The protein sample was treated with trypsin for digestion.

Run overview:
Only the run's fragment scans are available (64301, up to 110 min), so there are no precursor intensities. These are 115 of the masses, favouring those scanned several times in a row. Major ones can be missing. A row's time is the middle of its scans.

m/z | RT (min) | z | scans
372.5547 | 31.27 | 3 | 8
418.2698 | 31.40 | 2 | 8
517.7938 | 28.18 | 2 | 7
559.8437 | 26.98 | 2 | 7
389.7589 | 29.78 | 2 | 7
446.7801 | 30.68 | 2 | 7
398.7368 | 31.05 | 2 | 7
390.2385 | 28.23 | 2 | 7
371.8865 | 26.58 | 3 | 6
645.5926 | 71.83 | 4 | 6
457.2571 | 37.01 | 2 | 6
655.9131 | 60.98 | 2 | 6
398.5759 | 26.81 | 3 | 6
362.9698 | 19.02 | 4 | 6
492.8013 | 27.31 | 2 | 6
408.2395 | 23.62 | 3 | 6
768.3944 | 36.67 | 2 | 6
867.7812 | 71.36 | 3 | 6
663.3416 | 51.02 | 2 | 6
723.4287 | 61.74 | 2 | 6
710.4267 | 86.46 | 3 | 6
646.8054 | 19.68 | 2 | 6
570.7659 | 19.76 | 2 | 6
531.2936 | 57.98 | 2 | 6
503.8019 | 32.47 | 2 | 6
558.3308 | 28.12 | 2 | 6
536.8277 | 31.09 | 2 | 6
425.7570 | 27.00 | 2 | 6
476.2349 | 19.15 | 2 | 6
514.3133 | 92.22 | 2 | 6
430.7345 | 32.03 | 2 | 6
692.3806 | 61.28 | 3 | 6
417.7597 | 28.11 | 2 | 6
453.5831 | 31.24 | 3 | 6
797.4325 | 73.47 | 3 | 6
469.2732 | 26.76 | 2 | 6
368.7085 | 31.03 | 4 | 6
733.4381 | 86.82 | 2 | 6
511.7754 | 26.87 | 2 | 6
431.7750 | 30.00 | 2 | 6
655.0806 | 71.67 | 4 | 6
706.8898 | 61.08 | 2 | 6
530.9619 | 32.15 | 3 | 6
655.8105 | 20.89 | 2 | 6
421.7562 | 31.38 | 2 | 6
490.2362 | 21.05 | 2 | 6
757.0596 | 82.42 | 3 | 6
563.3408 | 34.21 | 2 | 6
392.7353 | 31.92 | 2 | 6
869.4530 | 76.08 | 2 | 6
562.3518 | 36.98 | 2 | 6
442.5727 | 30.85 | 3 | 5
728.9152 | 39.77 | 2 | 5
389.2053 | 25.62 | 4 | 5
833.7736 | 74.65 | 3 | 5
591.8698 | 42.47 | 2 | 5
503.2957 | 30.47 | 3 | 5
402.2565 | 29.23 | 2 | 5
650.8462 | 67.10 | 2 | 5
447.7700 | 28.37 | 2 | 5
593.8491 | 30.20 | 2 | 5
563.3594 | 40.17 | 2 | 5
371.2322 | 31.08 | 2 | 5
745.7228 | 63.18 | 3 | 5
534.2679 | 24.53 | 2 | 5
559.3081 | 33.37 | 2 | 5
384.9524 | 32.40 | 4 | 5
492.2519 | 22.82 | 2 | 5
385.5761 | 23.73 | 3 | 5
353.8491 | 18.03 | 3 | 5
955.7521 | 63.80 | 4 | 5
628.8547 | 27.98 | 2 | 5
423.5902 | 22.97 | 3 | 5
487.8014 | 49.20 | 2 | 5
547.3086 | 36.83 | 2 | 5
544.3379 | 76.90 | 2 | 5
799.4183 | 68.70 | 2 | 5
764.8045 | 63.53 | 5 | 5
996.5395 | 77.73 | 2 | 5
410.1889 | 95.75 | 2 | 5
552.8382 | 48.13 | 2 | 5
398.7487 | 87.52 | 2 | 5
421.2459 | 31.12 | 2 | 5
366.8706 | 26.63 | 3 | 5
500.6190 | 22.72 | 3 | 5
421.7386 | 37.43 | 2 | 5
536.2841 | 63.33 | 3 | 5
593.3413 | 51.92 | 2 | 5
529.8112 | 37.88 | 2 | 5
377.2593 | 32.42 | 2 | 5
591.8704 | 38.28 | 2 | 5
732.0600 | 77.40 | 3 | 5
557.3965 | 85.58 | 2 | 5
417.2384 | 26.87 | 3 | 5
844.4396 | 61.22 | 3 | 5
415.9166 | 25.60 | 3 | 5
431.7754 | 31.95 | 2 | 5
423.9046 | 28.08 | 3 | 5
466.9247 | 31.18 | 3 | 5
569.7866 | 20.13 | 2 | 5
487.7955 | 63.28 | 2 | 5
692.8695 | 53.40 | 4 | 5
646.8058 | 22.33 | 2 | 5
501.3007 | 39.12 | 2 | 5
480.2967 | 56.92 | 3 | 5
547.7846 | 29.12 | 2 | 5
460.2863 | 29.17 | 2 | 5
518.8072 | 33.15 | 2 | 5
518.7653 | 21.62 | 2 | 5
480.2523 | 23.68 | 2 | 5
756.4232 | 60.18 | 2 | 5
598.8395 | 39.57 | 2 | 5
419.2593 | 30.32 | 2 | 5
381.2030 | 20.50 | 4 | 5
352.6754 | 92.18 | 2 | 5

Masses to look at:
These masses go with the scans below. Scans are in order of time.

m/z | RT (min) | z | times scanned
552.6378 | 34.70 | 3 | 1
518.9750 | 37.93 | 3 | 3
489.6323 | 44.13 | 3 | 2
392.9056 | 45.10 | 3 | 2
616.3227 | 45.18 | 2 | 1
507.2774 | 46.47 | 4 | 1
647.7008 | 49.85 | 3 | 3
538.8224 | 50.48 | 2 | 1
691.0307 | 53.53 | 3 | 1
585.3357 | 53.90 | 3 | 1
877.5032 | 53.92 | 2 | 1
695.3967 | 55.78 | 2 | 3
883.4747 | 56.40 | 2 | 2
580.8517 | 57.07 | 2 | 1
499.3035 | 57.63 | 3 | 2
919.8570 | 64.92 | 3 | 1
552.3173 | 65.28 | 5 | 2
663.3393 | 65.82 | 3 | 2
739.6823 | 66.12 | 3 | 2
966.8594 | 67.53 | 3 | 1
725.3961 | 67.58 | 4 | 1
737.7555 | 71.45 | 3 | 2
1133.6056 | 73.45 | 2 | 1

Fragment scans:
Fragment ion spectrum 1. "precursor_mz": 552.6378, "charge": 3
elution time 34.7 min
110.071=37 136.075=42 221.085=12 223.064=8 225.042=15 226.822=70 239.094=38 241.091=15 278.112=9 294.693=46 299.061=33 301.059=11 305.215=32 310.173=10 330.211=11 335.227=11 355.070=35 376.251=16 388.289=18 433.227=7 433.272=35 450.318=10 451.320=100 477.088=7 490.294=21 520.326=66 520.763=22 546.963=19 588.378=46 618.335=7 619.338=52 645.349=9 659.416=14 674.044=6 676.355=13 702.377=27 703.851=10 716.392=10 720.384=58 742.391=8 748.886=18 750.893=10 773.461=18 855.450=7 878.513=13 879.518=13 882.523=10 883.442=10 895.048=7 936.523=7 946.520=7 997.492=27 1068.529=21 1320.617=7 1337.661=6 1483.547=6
Candidate: (tmtpro)-ANETYNAHK(tmtpro)
ID confidence: firm
Next best: none found
Explained peaks:
- 110.071: H immonium
- 136.075: Y immonium
- 278.112: internal YN
- 294.693: y2++
- 305.215: intact tag
- 330.211: y3++
- 376.251: b1
- 451.320: y1
- 490.294: b2
- 546.963: prec-NH3+++
- 588.378: y2
- 619.338: b3
- 659.416: y3
- 702.377: b4-H2O
- 720.384: b4
- 773.461: y4
- 855.450: a5
- 883.442: b5
- 936.523: y5
- 997.492: b6
- 1068.529: b7

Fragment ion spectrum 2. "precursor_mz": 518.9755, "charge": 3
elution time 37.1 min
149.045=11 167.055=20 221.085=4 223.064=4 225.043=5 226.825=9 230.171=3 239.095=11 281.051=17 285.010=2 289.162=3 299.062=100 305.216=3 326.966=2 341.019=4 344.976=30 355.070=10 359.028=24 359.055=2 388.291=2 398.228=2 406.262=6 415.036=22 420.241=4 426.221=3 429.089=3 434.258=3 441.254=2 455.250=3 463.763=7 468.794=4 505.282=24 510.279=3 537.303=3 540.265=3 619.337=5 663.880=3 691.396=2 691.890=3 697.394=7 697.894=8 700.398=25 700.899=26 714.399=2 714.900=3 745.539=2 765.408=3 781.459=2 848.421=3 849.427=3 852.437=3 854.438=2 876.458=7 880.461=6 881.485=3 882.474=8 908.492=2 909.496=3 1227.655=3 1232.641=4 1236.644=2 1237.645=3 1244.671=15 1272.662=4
Candidate: not identified

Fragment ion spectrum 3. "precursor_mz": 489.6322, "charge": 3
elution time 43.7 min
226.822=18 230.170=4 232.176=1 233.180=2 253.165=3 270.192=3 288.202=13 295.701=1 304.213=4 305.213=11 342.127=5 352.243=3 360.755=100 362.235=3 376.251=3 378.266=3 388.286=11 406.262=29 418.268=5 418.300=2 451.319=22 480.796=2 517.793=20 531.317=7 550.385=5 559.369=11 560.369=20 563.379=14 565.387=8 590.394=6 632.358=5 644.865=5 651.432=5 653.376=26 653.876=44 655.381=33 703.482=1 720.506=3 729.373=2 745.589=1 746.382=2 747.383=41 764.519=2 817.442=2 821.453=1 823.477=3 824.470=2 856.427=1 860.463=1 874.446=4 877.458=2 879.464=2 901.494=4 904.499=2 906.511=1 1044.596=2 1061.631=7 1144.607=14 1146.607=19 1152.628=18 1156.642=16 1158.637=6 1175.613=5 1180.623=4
Candidate: (tmtpro)-TPEDLRK(tmtpro)
ID confidence: good
Next best: none found
Explained peaks:
- 295.701: y2-NH3++
- 304.213: y2++
- 305.213: intact tag
- 342.127: internal PED
- 352.243: y3-NH3++
- 360.755: y3++
- 378.266: a1
- 406.262: b1
- 418.268: y4++
- 451.319: y1
- 531.317: y6++
- 590.394: y2-NH3
- 632.358: b3
- 703.482: y3-NH3
- 720.506: y3
- 729.373: b4-H2O
- 747.383: b4
- 860.463: b5
- 1044.596: y6-NH3
- 1061.631: y6

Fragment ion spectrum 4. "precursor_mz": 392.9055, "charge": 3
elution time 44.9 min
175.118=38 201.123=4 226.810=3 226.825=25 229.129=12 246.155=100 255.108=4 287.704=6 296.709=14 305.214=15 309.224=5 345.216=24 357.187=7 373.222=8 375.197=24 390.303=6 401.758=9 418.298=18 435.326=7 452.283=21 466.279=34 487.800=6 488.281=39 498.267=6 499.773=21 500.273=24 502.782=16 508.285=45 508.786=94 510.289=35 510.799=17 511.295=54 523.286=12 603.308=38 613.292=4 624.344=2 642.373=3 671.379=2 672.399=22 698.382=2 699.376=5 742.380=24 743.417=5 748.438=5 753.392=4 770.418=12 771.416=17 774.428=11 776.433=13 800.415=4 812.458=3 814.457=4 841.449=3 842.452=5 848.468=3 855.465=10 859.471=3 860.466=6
Candidate: (tmtpro)-LRDLEAR
ID confidence: firm
Next best: none found
Explained peaks:
- 175.118: y1
- 229.129: y2-NH3
- 246.155: y2
- 287.704: b2++
- 305.214: intact tag
- 345.216: b3++
- 357.187: y3-H2O
- 375.197: y3
- 390.303: a1
- 401.758: b4++
- 418.298: b1
- 466.279: b5++
- 488.281: y4
- 603.308: y5
- 672.399: b3-NH3
- 742.380: y6-NH3

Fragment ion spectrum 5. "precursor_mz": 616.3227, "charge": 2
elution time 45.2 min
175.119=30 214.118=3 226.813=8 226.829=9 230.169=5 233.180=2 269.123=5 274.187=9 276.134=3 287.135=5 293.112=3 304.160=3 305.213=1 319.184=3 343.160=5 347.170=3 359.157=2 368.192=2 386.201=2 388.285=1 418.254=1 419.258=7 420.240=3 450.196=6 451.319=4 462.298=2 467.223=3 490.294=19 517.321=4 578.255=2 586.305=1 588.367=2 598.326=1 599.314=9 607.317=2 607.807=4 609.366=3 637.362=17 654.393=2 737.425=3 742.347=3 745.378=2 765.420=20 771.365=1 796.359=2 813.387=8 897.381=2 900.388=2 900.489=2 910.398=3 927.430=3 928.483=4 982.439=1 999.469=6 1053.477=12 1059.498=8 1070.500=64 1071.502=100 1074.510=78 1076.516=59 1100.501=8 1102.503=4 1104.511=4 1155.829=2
Candidate: (tmtpro)-NAFQYER
ID confidence: firm
Next best: none found
Explained peaks:
- 175.119: y1
- 287.135: y2-NH3
- 304.160: y2
- 305.213: intact tag
- 347.170: internal AFQ
- 419.258: b1
- 450.196: y3-NH3
- 462.298: a2
- 467.223: y3
- 490.294: b2
- 578.255: y4-NH3
- 607.317: prec-H2O++
- 607.807: prec-NH3++
- 609.366: a3
- 637.362: b3
- 737.425: a4
- 742.347: y5
- 765.420: b4
- 796.359: y6-NH3
- 813.387: y6
- 900.489: a5
- 928.483: b5

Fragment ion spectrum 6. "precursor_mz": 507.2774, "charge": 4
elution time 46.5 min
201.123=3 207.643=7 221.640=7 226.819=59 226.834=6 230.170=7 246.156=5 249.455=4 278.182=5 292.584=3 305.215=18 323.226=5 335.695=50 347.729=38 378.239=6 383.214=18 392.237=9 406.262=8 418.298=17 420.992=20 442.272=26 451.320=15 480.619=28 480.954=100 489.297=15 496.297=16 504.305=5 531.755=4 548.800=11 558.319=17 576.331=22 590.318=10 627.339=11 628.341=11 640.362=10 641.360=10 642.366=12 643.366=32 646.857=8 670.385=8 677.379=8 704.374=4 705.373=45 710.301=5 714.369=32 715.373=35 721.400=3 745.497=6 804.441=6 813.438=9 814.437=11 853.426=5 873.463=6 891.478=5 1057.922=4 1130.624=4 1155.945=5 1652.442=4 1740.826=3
Candidate: (tmtpro)-HLDLM(ox)TDADSRK(tmtpro)
ID confidence: firm
Next best: none found
Explained peaks:
- 221.640: b1++
- 278.182: b2++
- 305.215: intact tag
- 335.695: b3++
- 347.729: y3++
- 392.237: b4++
- 442.272: b1
- 451.320: y1
- 548.800: y7++
- 670.385: b3

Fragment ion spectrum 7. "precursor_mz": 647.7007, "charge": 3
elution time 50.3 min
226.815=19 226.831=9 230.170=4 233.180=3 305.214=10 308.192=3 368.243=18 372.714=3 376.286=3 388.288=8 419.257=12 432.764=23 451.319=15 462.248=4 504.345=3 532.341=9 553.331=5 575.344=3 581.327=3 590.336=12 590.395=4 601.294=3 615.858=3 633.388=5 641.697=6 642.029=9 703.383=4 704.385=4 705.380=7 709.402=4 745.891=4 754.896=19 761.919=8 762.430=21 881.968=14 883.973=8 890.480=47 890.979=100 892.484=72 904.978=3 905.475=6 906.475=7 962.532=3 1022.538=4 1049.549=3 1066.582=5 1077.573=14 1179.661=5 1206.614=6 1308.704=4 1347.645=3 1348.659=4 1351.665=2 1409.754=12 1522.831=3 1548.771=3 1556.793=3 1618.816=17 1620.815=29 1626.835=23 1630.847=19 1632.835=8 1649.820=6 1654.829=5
Candidate: (tmtpro)-NITELSDEQRK(tmtpro)
ID confidence: firm
Next best: none found
Explained peaks:
- 305.214: intact tag
- 368.243: y3++
- 419.257: b1
- 432.764: y4++
- 451.319: y1
- 504.345: a2
- 532.341: b2
- 581.327: y7-H2O++
- 590.336: y7++
- 590.395: y2-NH3
- 633.388: b3
- 641.697: prec-H2O+++
- 642.029: prec-NH3+++
- 705.380: y9++
- 745.891: b10++
- 761.919: y10++
- 762.430: b4
- 1049.549: y6-NH3
- 1066.582: y6
- 1077.573: b7
- 1179.661: y7
- 1206.614: b8
- 1308.704: y8
- 1409.754: y9
- 1522.831: y10

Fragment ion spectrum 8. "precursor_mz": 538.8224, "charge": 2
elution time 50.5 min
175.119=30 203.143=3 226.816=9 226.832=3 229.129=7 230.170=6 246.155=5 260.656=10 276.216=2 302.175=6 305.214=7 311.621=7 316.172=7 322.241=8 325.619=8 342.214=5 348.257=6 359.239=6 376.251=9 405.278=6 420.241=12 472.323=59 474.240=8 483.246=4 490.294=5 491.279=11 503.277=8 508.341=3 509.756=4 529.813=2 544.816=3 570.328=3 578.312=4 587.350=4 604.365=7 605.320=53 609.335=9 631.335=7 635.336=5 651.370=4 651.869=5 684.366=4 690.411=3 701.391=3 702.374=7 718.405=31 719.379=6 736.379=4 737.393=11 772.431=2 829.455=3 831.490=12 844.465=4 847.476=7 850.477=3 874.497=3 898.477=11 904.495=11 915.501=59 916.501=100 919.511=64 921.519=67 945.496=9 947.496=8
Candidate: (tmtpro)-ANDLLAR
ID confidence: tentative
Next best: (tmtpro)-ANDIIAR [tentative]
I/L variants: identical fragment masses.
Explained peaks, assuming the first:
- 175.119: y1
- 229.129: y2-NH3
- 246.155: y2
- 305.214: intact tag
- 342.214: y3-NH3
- 348.257: a1
- 359.239: y3
- 376.251: b1
- 472.323: y4
- 490.294: b2
- 529.813: prec-H2O++
- 570.328: y5-NH3
- 587.350: y5
- 605.320: b3
- 684.366: y6-NH3
- 690.411: a4
- 701.391: y6
- 718.405: b4
- 831.490: b5

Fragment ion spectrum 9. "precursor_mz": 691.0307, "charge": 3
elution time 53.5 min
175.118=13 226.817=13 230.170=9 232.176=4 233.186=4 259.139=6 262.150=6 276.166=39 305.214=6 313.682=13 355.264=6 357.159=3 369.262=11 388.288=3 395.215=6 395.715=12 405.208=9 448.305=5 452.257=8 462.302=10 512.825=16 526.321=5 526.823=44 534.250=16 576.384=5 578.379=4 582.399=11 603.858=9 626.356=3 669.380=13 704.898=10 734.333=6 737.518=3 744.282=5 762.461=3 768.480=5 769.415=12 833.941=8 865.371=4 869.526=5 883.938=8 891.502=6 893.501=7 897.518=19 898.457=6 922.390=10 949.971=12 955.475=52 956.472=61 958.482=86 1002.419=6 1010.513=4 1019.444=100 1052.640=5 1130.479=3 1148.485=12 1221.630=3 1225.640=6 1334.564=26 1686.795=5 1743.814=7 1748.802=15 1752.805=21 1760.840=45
Candidate: (tmtpro)-K(tmtpro)WEPGMAEEETR
ID confidence: firm
Next best: none found
Explained peaks:
- 175.118: y1
- 259.139: y2-NH3
- 276.166: y2
- 305.214: intact tag
- 357.159: internal PGMA
- 369.262: b1++
- 405.208: y3
- 462.302: b2++
- 526.823: b3++
- 534.250: y4
- 603.858: b5++
- 669.380: b6++
- 704.898: b7++
- 734.333: y6
- 737.518: b1
- 769.415: b8++
- 833.941: b9++
- 865.371: y7
- 898.457: b10++
- 922.390: y8
- 1002.419: y9-NH3
- 1019.444: y9
- 1052.640: b3
- 1130.479: y10-H2O
- 1148.485: y10
- 1334.564: y11

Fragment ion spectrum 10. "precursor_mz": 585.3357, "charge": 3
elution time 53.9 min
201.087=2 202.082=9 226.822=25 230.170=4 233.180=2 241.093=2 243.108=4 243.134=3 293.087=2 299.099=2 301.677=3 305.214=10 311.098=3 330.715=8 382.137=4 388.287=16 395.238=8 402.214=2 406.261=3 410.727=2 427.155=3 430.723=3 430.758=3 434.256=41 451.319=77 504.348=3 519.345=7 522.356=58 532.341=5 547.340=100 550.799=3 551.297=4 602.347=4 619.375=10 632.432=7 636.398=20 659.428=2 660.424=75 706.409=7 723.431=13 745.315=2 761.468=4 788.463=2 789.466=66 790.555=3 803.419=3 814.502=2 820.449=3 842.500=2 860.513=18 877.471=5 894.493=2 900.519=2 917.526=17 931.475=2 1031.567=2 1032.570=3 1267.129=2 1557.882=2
Candidate: (tmtpro)-ELIEAGNSNAK(tmtpro)
ID confidence: firm
Next best: none found
Explained peaks:
- 201.087: internal EA
- 202.082: internal NS
- 243.108: internal AGN
- 243.134: internal IE
- 305.214: intact tag
- 406.261: a1
- 410.727: y5-NH3++
- 434.256: b1
- 451.319: y1
- 504.348: y2-H2O
- 519.345: a2
- 522.356: y2
- 547.340: b2
- 619.375: y3-NH3
- 632.432: a3
- 636.398: y3
- 660.424: b3
- 706.409: y4-NH3
- 723.431: y4
- 761.468: a4
- 789.466: b4
- 820.449: y5-NH3
- 842.500: b5-H2O
- 877.471: y6-NH3
- 894.493: y6
- 917.526: b6
- 1031.567: b7
- 1032.570: b7 isotope

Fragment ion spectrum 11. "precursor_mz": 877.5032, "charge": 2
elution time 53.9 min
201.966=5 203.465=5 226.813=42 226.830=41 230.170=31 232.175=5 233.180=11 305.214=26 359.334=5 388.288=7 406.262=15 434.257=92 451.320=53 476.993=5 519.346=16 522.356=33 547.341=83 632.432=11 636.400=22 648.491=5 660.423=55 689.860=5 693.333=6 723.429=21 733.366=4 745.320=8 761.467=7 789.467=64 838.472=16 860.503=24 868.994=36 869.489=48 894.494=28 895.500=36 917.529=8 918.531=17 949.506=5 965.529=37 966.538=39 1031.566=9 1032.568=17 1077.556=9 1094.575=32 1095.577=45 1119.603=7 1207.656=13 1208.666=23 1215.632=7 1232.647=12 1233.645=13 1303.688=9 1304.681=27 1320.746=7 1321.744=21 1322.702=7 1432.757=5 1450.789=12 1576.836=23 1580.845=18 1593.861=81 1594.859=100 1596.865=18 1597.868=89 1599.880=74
The same neutral mass as scan 10, at another charge and at about the same time. The peaks in common include scan 10's b4, b6, b7, y1, y2, y3, y4 and y6.
Candidate: (tmtpro)-ELIEAGNSNAK(tmtpro)
ID confidence: firm
Next best: none found
Explained peaks:
- 305.214: intact tag
- 406.262: a1
- 434.257: b1
- 451.320: y1
- 519.346: a2
- 522.356: y2
- 547.341: b2
- 632.432: a3
- 636.400: y3
- 660.423: b3
- 723.429: y4
- 761.467: a4
- 789.467: b4
- 860.503: b5
- 868.994: prec-NH3++
- 869.489: prec-NH3++ isotope
- 894.494: y6
- 917.529: b6
- 965.529: y7
- 966.538: y7 isotope
- 1031.566: b7
- 1077.556: y8-NH3
- 1094.575: y8
- 1207.656: y9
- 1232.647: b9
- 1233.645: b9 isotope
- 1303.688: b10
- 1320.746: y10

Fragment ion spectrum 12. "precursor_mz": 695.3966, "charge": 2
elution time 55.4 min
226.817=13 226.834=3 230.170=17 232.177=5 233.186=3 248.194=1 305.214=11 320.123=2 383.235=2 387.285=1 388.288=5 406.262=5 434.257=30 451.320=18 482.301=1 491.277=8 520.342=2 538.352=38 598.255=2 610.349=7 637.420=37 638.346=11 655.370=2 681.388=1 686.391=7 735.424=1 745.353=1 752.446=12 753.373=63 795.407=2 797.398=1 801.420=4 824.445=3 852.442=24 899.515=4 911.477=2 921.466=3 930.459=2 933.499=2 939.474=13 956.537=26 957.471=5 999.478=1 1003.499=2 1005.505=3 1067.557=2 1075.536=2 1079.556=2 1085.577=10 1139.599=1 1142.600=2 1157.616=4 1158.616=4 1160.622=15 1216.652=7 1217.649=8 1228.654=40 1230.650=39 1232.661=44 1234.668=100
Candidate: (tmtpro)-EGFDVSK(tmtpro)
ID confidence: firm
Next best: none found
Explained peaks:
- 305.214: intact tag
- 320.123: internal GFD
- 406.262: a1
- 434.257: b1
- 451.320: y1
- 491.277: b2
- 520.342: y2-H2O
- 538.352: y2
- 610.349: a3
- 637.420: y3
- 638.346: b3
- 686.391: prec-H2O++
- 735.424: y4-NH3
- 752.446: y4
- 753.373: b4
- 824.445: a5
- 852.442: b5
- 899.515: y5
- 911.477: a6
- 921.466: b6-H2O
- 939.474: b6
- 956.537: y6

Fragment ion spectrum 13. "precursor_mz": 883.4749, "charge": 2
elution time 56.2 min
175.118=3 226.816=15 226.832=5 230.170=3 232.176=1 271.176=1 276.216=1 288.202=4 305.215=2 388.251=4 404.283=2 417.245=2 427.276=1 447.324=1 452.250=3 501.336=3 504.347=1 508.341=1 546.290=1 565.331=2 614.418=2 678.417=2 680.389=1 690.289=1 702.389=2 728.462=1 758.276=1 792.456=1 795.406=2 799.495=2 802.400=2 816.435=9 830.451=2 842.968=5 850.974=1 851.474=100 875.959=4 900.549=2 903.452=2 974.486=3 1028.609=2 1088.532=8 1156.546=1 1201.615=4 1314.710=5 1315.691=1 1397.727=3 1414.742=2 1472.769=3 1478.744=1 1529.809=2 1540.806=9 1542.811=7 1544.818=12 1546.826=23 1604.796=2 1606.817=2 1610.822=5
Candidate: (tmtpro)-M(ox)LINATQQEELR
ID confidence: firm
Next best: none found
Explained peaks:
- 175.118: y1
- 271.176: y2-NH3
- 288.202: y2
- 305.215: intact tag
- 417.245: y3
- 452.250: b1
- 501.336: b2-CH4SO
- 546.290: y4
- 565.331: b2
- 614.418: b3-CH4SO
- 678.417: b3
- 728.462: b4-CH4SO
- 792.456: b4
- 799.495: b5-CH4SO
- 802.400: y6
- 851.474: prec-CH4SO++
- 900.549: b6-CH4SO
- 903.452: y7
- 974.486: y8
- 1028.609: b7-CH4SO
- 1088.532: y9
- 1201.615: y10
- 1314.710: y11
- 1414.742: b10-CH4SO
- 1478.744: b10

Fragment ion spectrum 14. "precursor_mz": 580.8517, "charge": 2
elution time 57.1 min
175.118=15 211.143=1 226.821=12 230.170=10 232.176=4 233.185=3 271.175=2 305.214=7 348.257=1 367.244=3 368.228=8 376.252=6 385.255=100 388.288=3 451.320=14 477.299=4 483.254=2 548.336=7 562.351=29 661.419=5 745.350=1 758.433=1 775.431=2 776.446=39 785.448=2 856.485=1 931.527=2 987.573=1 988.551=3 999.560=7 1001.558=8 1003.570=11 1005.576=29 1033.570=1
Candidate: (tmtpro)-ATAIDPLR
ID confidence: firm
Next best: none found
Explained peaks:
- 175.118: y1
- 211.143: internal PL
- 271.175: y2-NH3
- 305.214: intact tag
- 348.257: a1
- 367.244: y3-H2O
- 368.228: y3-NH3
- 376.252: b1
- 385.255: y3
- 477.299: b2
- 483.254: y4-NH3
- 548.336: b3
- 661.419: b4
- 758.433: b5-H2O
- 776.446: b5
- 785.448: y7

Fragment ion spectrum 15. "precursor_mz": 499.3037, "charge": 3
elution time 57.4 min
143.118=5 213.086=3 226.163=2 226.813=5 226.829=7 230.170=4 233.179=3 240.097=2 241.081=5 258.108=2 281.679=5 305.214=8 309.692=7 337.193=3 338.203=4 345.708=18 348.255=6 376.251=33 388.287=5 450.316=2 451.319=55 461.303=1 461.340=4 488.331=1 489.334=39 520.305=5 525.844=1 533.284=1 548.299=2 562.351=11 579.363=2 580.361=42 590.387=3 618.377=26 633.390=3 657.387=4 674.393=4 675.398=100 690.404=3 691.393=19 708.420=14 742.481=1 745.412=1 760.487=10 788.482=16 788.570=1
Candidate: (tmtpro)-AIEGLQEK(tmtpro)
ID confidence: firm
Next best: none found
Explained peaks:
- 226.163: y1++
- 240.097: internal QE-H2O
- 258.108: internal QE
- 281.679: y2-H2O++
- 305.214: intact tag
- 345.708: y3-H2O++
- 348.255: a1
- 376.251: b1
- 451.319: y1
- 461.340: a2
- 489.334: b2
- 562.351: y2-H2O
- 580.361: y2
- 590.387: a3
- 618.377: b3
- 657.387: b4-H2O
- 675.398: b4
- 690.404: y3-H2O
- 691.393: y3-NH3
- 708.420: y3
- 760.487: a5
- 788.482: b5

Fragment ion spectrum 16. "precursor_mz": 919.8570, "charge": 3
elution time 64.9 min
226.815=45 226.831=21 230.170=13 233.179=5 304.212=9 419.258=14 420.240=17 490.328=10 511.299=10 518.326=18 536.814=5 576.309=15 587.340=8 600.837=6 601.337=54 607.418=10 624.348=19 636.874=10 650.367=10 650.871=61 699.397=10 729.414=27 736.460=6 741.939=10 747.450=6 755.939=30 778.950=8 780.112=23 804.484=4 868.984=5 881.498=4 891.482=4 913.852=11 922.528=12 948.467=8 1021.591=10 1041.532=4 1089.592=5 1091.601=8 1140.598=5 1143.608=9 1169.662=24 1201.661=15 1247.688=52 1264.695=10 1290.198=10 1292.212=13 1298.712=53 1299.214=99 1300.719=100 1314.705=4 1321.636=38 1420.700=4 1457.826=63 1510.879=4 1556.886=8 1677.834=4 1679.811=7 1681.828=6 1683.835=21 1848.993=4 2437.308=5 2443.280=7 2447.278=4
Candidate: (tmtpro)-DGK(tmtpro)YEVPLPEVGEEK(tmtpro)R
ID confidence: firm
Next best: none found
Explained peaks:
- 304.212: y2++
- 420.240: b1
- 490.328: internal GK(tmtpro)
- 511.299: y6++
- 536.814: b4++
- 601.337: b5++
- 607.418: y2
- 624.348: y8++
- 650.871: b6++
- 699.397: b7++
- 729.414: y10++
- 736.460: y3
- 755.939: b8++
- 778.950: y11++
- 780.112: y15+++
- 868.984: b10++
- 913.852: prec-H2O+++
- 922.528: y5
- 1021.591: y6
- 1169.662: y15++
- 1201.661: b5
- 1247.688: y8
- 1292.212: b15++
- 1457.826: y10
- 1510.879: b8
- 1556.886: y11
- 1848.993: y13
Another precursor seems to contribute: (tmtpro)-NVPFESGIDSVGSAR, charge 2, m/z 919.98; its peaks: b2 518.326, y6 576.309, b5 891.482, y10 948.467, y13 1321.636, y14 1420.700

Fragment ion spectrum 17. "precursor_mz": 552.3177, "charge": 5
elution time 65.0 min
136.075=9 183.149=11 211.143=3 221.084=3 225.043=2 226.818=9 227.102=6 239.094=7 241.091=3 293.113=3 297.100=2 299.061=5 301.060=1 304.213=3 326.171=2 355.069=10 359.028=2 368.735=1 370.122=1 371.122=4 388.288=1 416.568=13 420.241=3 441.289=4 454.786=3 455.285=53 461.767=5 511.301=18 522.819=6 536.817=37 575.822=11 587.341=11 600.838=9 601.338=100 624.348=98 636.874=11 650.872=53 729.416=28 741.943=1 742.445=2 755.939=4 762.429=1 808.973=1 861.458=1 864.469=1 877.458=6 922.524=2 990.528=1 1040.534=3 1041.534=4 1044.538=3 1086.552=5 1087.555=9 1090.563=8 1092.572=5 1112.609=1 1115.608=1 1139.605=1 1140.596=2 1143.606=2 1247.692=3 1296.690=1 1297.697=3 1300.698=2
Same neutral mass as scan 16, at another charge and at about the same time. Recurring here: that scan's b6++, b8++, y2++, y5, y6++, y8, y8++ and y10++.
Candidate: (tmtpro)-DGK(tmtpro)YEVPLPEVGEEK(tmtpro)R
ID confidence: firm
Next best: none found
Explained peaks:
- 136.075: Y immonium
- 183.149: internal PL-CO
- 211.143: internal PL
- 227.102: internal PE
- 293.113: internal YE
- 304.213: y2++
- 326.171: internal EVP
- 368.735: y3++
- 416.568: y8+++
- 420.241: b1
- 455.285: b3++
- 461.767: y5++
- 511.301: y6++
- 536.817: b4++
- 575.822: y7++
- 601.338: b5++
- 624.348: y8++
- 650.872: b6++
- 729.416: y10++
- 755.939: b8++
- 922.524: y5
- 1247.692: y8

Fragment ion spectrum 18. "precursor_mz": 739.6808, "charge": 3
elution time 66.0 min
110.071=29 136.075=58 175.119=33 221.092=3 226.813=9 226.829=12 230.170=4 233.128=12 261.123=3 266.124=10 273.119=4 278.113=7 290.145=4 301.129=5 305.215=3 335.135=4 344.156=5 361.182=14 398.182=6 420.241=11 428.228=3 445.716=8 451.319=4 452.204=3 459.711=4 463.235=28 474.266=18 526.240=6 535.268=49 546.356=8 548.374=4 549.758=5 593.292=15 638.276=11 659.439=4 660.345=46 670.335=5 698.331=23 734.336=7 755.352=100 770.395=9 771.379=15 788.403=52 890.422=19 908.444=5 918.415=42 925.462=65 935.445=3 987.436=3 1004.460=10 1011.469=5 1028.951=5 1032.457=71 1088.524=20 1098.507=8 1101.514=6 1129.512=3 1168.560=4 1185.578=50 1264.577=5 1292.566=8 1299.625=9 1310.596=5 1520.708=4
Candidate: (tmtpro)-DDYGYNPYHQWLADR
ID confidence: firm
Next best: none found
Explained peaks:
- 110.071: H immonium
- 136.075: Y immonium
- 175.119: y1
- 221.092: internal YG
- 233.128: internal PY-CO
- 261.123: internal PY
- 266.124: internal HQ
- 273.119: y2-NH3
- 278.113: internal YN
- 290.145: y2
- 301.129: internal YH
- 305.215: intact tag
- 335.135: internal GYN
- 344.156: y3-NH3
- 361.182: y3
- 398.182: internal PYH
- 420.241: b1
- 428.228: internal QWL
- 452.204: internal HQW
- 463.235: y7++
- 474.266: y4
- 526.240: internal PYHQ
- 535.268: b2
- 593.292: y9++
- 660.345: y5
- 670.335: a3
- 698.331: b3
- 755.352: b4
- 770.395: y6-H2O
- 771.379: y6-NH3
- 788.403: y6
- 890.422: a5
- 908.444: y7-NH3
- 918.415: b5
- 925.462: y7
- 1004.460: a6
- 1032.457: b6
- 1088.524: y8
- 1101.514: a7
- 1129.512: b7
- 1168.560: y9-NH3
- 1185.578: y9
- 1264.577: a8
- 1292.566: b8
- 1299.625: y10

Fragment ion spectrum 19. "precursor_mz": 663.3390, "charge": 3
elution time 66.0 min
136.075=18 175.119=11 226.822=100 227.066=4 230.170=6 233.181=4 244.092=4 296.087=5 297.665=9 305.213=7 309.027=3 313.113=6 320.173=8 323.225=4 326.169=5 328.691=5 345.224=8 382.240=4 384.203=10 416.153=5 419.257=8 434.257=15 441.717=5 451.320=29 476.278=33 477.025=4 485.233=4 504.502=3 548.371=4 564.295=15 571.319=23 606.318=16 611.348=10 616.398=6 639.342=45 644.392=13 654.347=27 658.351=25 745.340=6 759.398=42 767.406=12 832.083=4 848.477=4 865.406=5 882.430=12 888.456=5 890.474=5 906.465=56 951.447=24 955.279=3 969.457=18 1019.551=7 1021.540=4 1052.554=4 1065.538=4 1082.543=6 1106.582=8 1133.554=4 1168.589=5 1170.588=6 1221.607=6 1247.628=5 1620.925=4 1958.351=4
Candidate: (tmtpro)-NGYQDSLFTSPEVAR
ID confidence: firm
Next best: none found
Explained peaks:
- 136.075: Y immonium
- 175.119: y1
- 244.092: internal QD
- 305.213: intact tag
- 326.169: internal PEV
- 345.224: y3
- 419.257: b1
- 476.278: b2
- 571.319: y5
- 611.348: a3
- 639.342: b3
- 658.351: y6
- 759.398: y7
- 767.406: b4
- 865.406: b5-NH3
- 882.430: b5
- 888.456: y8-H2O
- 906.465: y8
- 951.447: b6-H2O
- 969.457: b6
- 1019.551: y9
- 1082.543: b7
- 1106.582: y10
- 1221.607: y11

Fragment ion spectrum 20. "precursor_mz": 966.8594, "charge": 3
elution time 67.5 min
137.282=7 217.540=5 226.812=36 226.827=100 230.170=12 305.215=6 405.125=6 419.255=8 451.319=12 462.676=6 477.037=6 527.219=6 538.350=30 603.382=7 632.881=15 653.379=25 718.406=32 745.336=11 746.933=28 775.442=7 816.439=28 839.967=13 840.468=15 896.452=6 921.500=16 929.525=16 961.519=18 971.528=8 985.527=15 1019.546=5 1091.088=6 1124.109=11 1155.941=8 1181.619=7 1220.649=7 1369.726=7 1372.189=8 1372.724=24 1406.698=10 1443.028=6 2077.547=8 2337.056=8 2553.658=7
Candidate: (tmtpro)-NAIDK(tmtpro)NLDGEYQLYDSK(tmtpro)
ID confidence: firm
Next best: none found
Explained peaks:
- 305.215: intact tag
- 419.255: b1
- 451.319: y1
- 538.350: y2
- 603.382: b3
- 632.881: b6++
- 653.379: y3
- 718.406: b4
- 746.933: b8++
- 775.442: b9++
- 816.439: y4
- 839.967: b10++
- 840.468: b10++ isotope
- 921.500: b11++
- 929.525: y5
- 985.527: b12++
- 1091.088: y13++
- 1220.649: y7
- 1406.698: y9

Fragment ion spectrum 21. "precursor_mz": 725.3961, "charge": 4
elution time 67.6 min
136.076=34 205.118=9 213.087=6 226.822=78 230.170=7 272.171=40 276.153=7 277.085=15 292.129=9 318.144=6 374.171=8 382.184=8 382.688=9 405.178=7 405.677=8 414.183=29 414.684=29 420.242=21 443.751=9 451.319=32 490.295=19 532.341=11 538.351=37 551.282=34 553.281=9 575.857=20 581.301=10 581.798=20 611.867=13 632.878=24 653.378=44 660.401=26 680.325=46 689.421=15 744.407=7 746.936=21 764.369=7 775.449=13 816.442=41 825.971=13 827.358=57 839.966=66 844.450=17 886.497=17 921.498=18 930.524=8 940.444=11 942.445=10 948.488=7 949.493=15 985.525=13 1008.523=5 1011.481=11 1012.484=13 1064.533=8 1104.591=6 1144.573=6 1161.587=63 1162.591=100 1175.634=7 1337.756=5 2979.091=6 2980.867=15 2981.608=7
Same neutral mass as scan 20, at another charge and at about the same time. Shared peaks include that scan's b9++, b10++, b11++, b12++, y1, y2, y3 and y4.
Candidate: (tmtpro)-NAIDK(tmtpro)NLDGEYQLYDSK(tmtpro)
ID confidence: firm
Next best: none found
Explained peaks:
- 136.076: Y immonium
- 451.319: y1
- 490.295: b2
- 538.351: y2
- 575.857: b5++
- 632.878: b6++
- 653.378: y3
- 689.421: b7++
- 746.936: b8++
- 775.449: b9++
- 816.442: y4
- 839.966: b10++
- 921.498: b11++
- 985.525: b12++
Another precursor seems to contribute: (tmtpro)-DMEM(ox)LAPGYTQTLEPR, charge 3, m/z 724.69; its peaks: y2 272.171, b2 551.282, b3 680.325, b4 827.358, y7 844.450, b5 940.444, b6 1011.481, y9 1064.533, y10 1161.587

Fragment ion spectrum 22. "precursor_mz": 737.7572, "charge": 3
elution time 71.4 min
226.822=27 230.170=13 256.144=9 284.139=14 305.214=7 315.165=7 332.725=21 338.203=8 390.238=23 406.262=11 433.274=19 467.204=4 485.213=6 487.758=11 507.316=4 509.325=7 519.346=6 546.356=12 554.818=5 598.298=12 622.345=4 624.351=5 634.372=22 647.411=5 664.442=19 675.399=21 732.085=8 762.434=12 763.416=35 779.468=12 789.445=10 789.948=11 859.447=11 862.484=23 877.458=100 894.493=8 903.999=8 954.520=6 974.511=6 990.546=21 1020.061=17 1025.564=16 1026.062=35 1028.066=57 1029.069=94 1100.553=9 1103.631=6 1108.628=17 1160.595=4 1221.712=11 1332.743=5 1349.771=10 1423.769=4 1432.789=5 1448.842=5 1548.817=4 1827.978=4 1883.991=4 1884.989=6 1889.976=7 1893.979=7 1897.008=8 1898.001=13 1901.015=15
Candidate: (tmtpro)-TLDEVQLTLDDK(tmtpro)GR
ID confidence: firm
Next best: none found
Explained peaks:
- 305.214: intact tag
- 332.725: y3++
- 390.238: y4++
- 406.262: b1
- 519.346: b2
- 554.818: y7++
- 634.372: b3
- 647.411: y3-NH3
- 664.442: y3
- 732.085: prec-NH3+++
- 763.416: b4
- 779.468: y4
- 789.445: y11++
- 789.948: y11++ isotope
- 862.484: b5
- 894.493: y5
- 990.546: b6
- 1103.631: b7
- 1108.628: y7
- 1221.712: y8
- 1332.743: y9-NH3
- 1349.771: y9
- 1432.789: b10
- 1448.842: y10

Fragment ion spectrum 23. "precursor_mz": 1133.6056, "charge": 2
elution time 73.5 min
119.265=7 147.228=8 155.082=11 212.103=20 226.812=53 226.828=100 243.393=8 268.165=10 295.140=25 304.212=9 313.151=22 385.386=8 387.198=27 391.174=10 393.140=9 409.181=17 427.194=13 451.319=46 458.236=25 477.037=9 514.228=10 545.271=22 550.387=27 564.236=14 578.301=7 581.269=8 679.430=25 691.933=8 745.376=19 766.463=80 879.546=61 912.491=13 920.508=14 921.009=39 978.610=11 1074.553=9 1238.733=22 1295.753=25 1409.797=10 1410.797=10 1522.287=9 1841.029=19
Candidate: NPTNPGLYNGPYVISEVK(tmtpro)
ID confidence: firm
Next best: none found
Explained peaks:
- 155.082: internal PG
- 212.103: b2
- 268.165: internal PGL
- 295.140: b3-H2O
- 313.151: b3
- 409.181: b4-H2O
- 427.194: b4
- 451.319: y1
- 545.271: internal PGLYN
- 550.387: y2
- 564.236: b6-NH3
- 581.269: b6
- 679.430: y3
- 766.463: y4
- 879.546: y5
- 920.508: y14++
- 978.610: y6
- 1238.733: y8
- 1295.753: y9
- 1409.797: y10
- 1410.797: y10 isotope

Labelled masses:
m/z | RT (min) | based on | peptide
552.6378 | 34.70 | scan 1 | (tmtpro)-ANETYNAHK(tmtpro)
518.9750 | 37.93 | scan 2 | unassigned
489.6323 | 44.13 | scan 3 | (tmtpro)-TPEDLRK(tmtpro)
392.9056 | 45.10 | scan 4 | (tmtpro)-LRDLEAR
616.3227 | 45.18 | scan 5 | (tmtpro)-NAFQYER
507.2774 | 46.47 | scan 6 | (tmtpro)-HLDLM(ox)TDADSRK(tmtpro)
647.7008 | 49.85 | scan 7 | (tmtpro)-NITELSDEQRK(tmtpro)
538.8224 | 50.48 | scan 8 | (tmtpro)-ANDLLAR (I or L uncertain)
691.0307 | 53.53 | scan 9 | (tmtpro)-K(tmtpro)WEPGMAEEETR
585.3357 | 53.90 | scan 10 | (tmtpro)-ELIEAGNSNAK(tmtpro)
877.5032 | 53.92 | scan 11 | (tmtpro)-ELIEAGNSNAK(tmtpro)
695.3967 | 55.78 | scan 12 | (tmtpro)-EGFDVSK(tmtpro)
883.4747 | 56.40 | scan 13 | (tmtpro)-M(ox)LINATQQEELR
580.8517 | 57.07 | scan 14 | (tmtpro)-ATAIDPLR
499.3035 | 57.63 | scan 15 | (tmtpro)-AIEGLQEK(tmtpro)
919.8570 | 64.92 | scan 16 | (tmtpro)-DGK(tmtpro)YEVPLPEVGEEK(tmtpro)R
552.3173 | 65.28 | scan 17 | (tmtpro)-DGK(tmtpro)YEVPLPEVGEEK(tmtpro)R
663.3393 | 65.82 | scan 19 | (tmtpro)-NGYQDSLFTSPEVAR
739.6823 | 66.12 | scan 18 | (tmtpro)-DDYGYNPYHQWLADR
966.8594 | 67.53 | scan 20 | (tmtpro)-NAIDK(tmtpro)NLDGEYQLYDSK(tmtpro)
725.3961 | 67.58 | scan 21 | (tmtpro)-NAIDK(tmtpro)NLDGEYQLYDSK(tmtpro)
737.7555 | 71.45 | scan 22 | (tmtpro)-TLDEVQLTLDDK(tmtpro)GR
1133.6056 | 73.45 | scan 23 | NPTNPGLYNGPYVISEVK(tmtpro)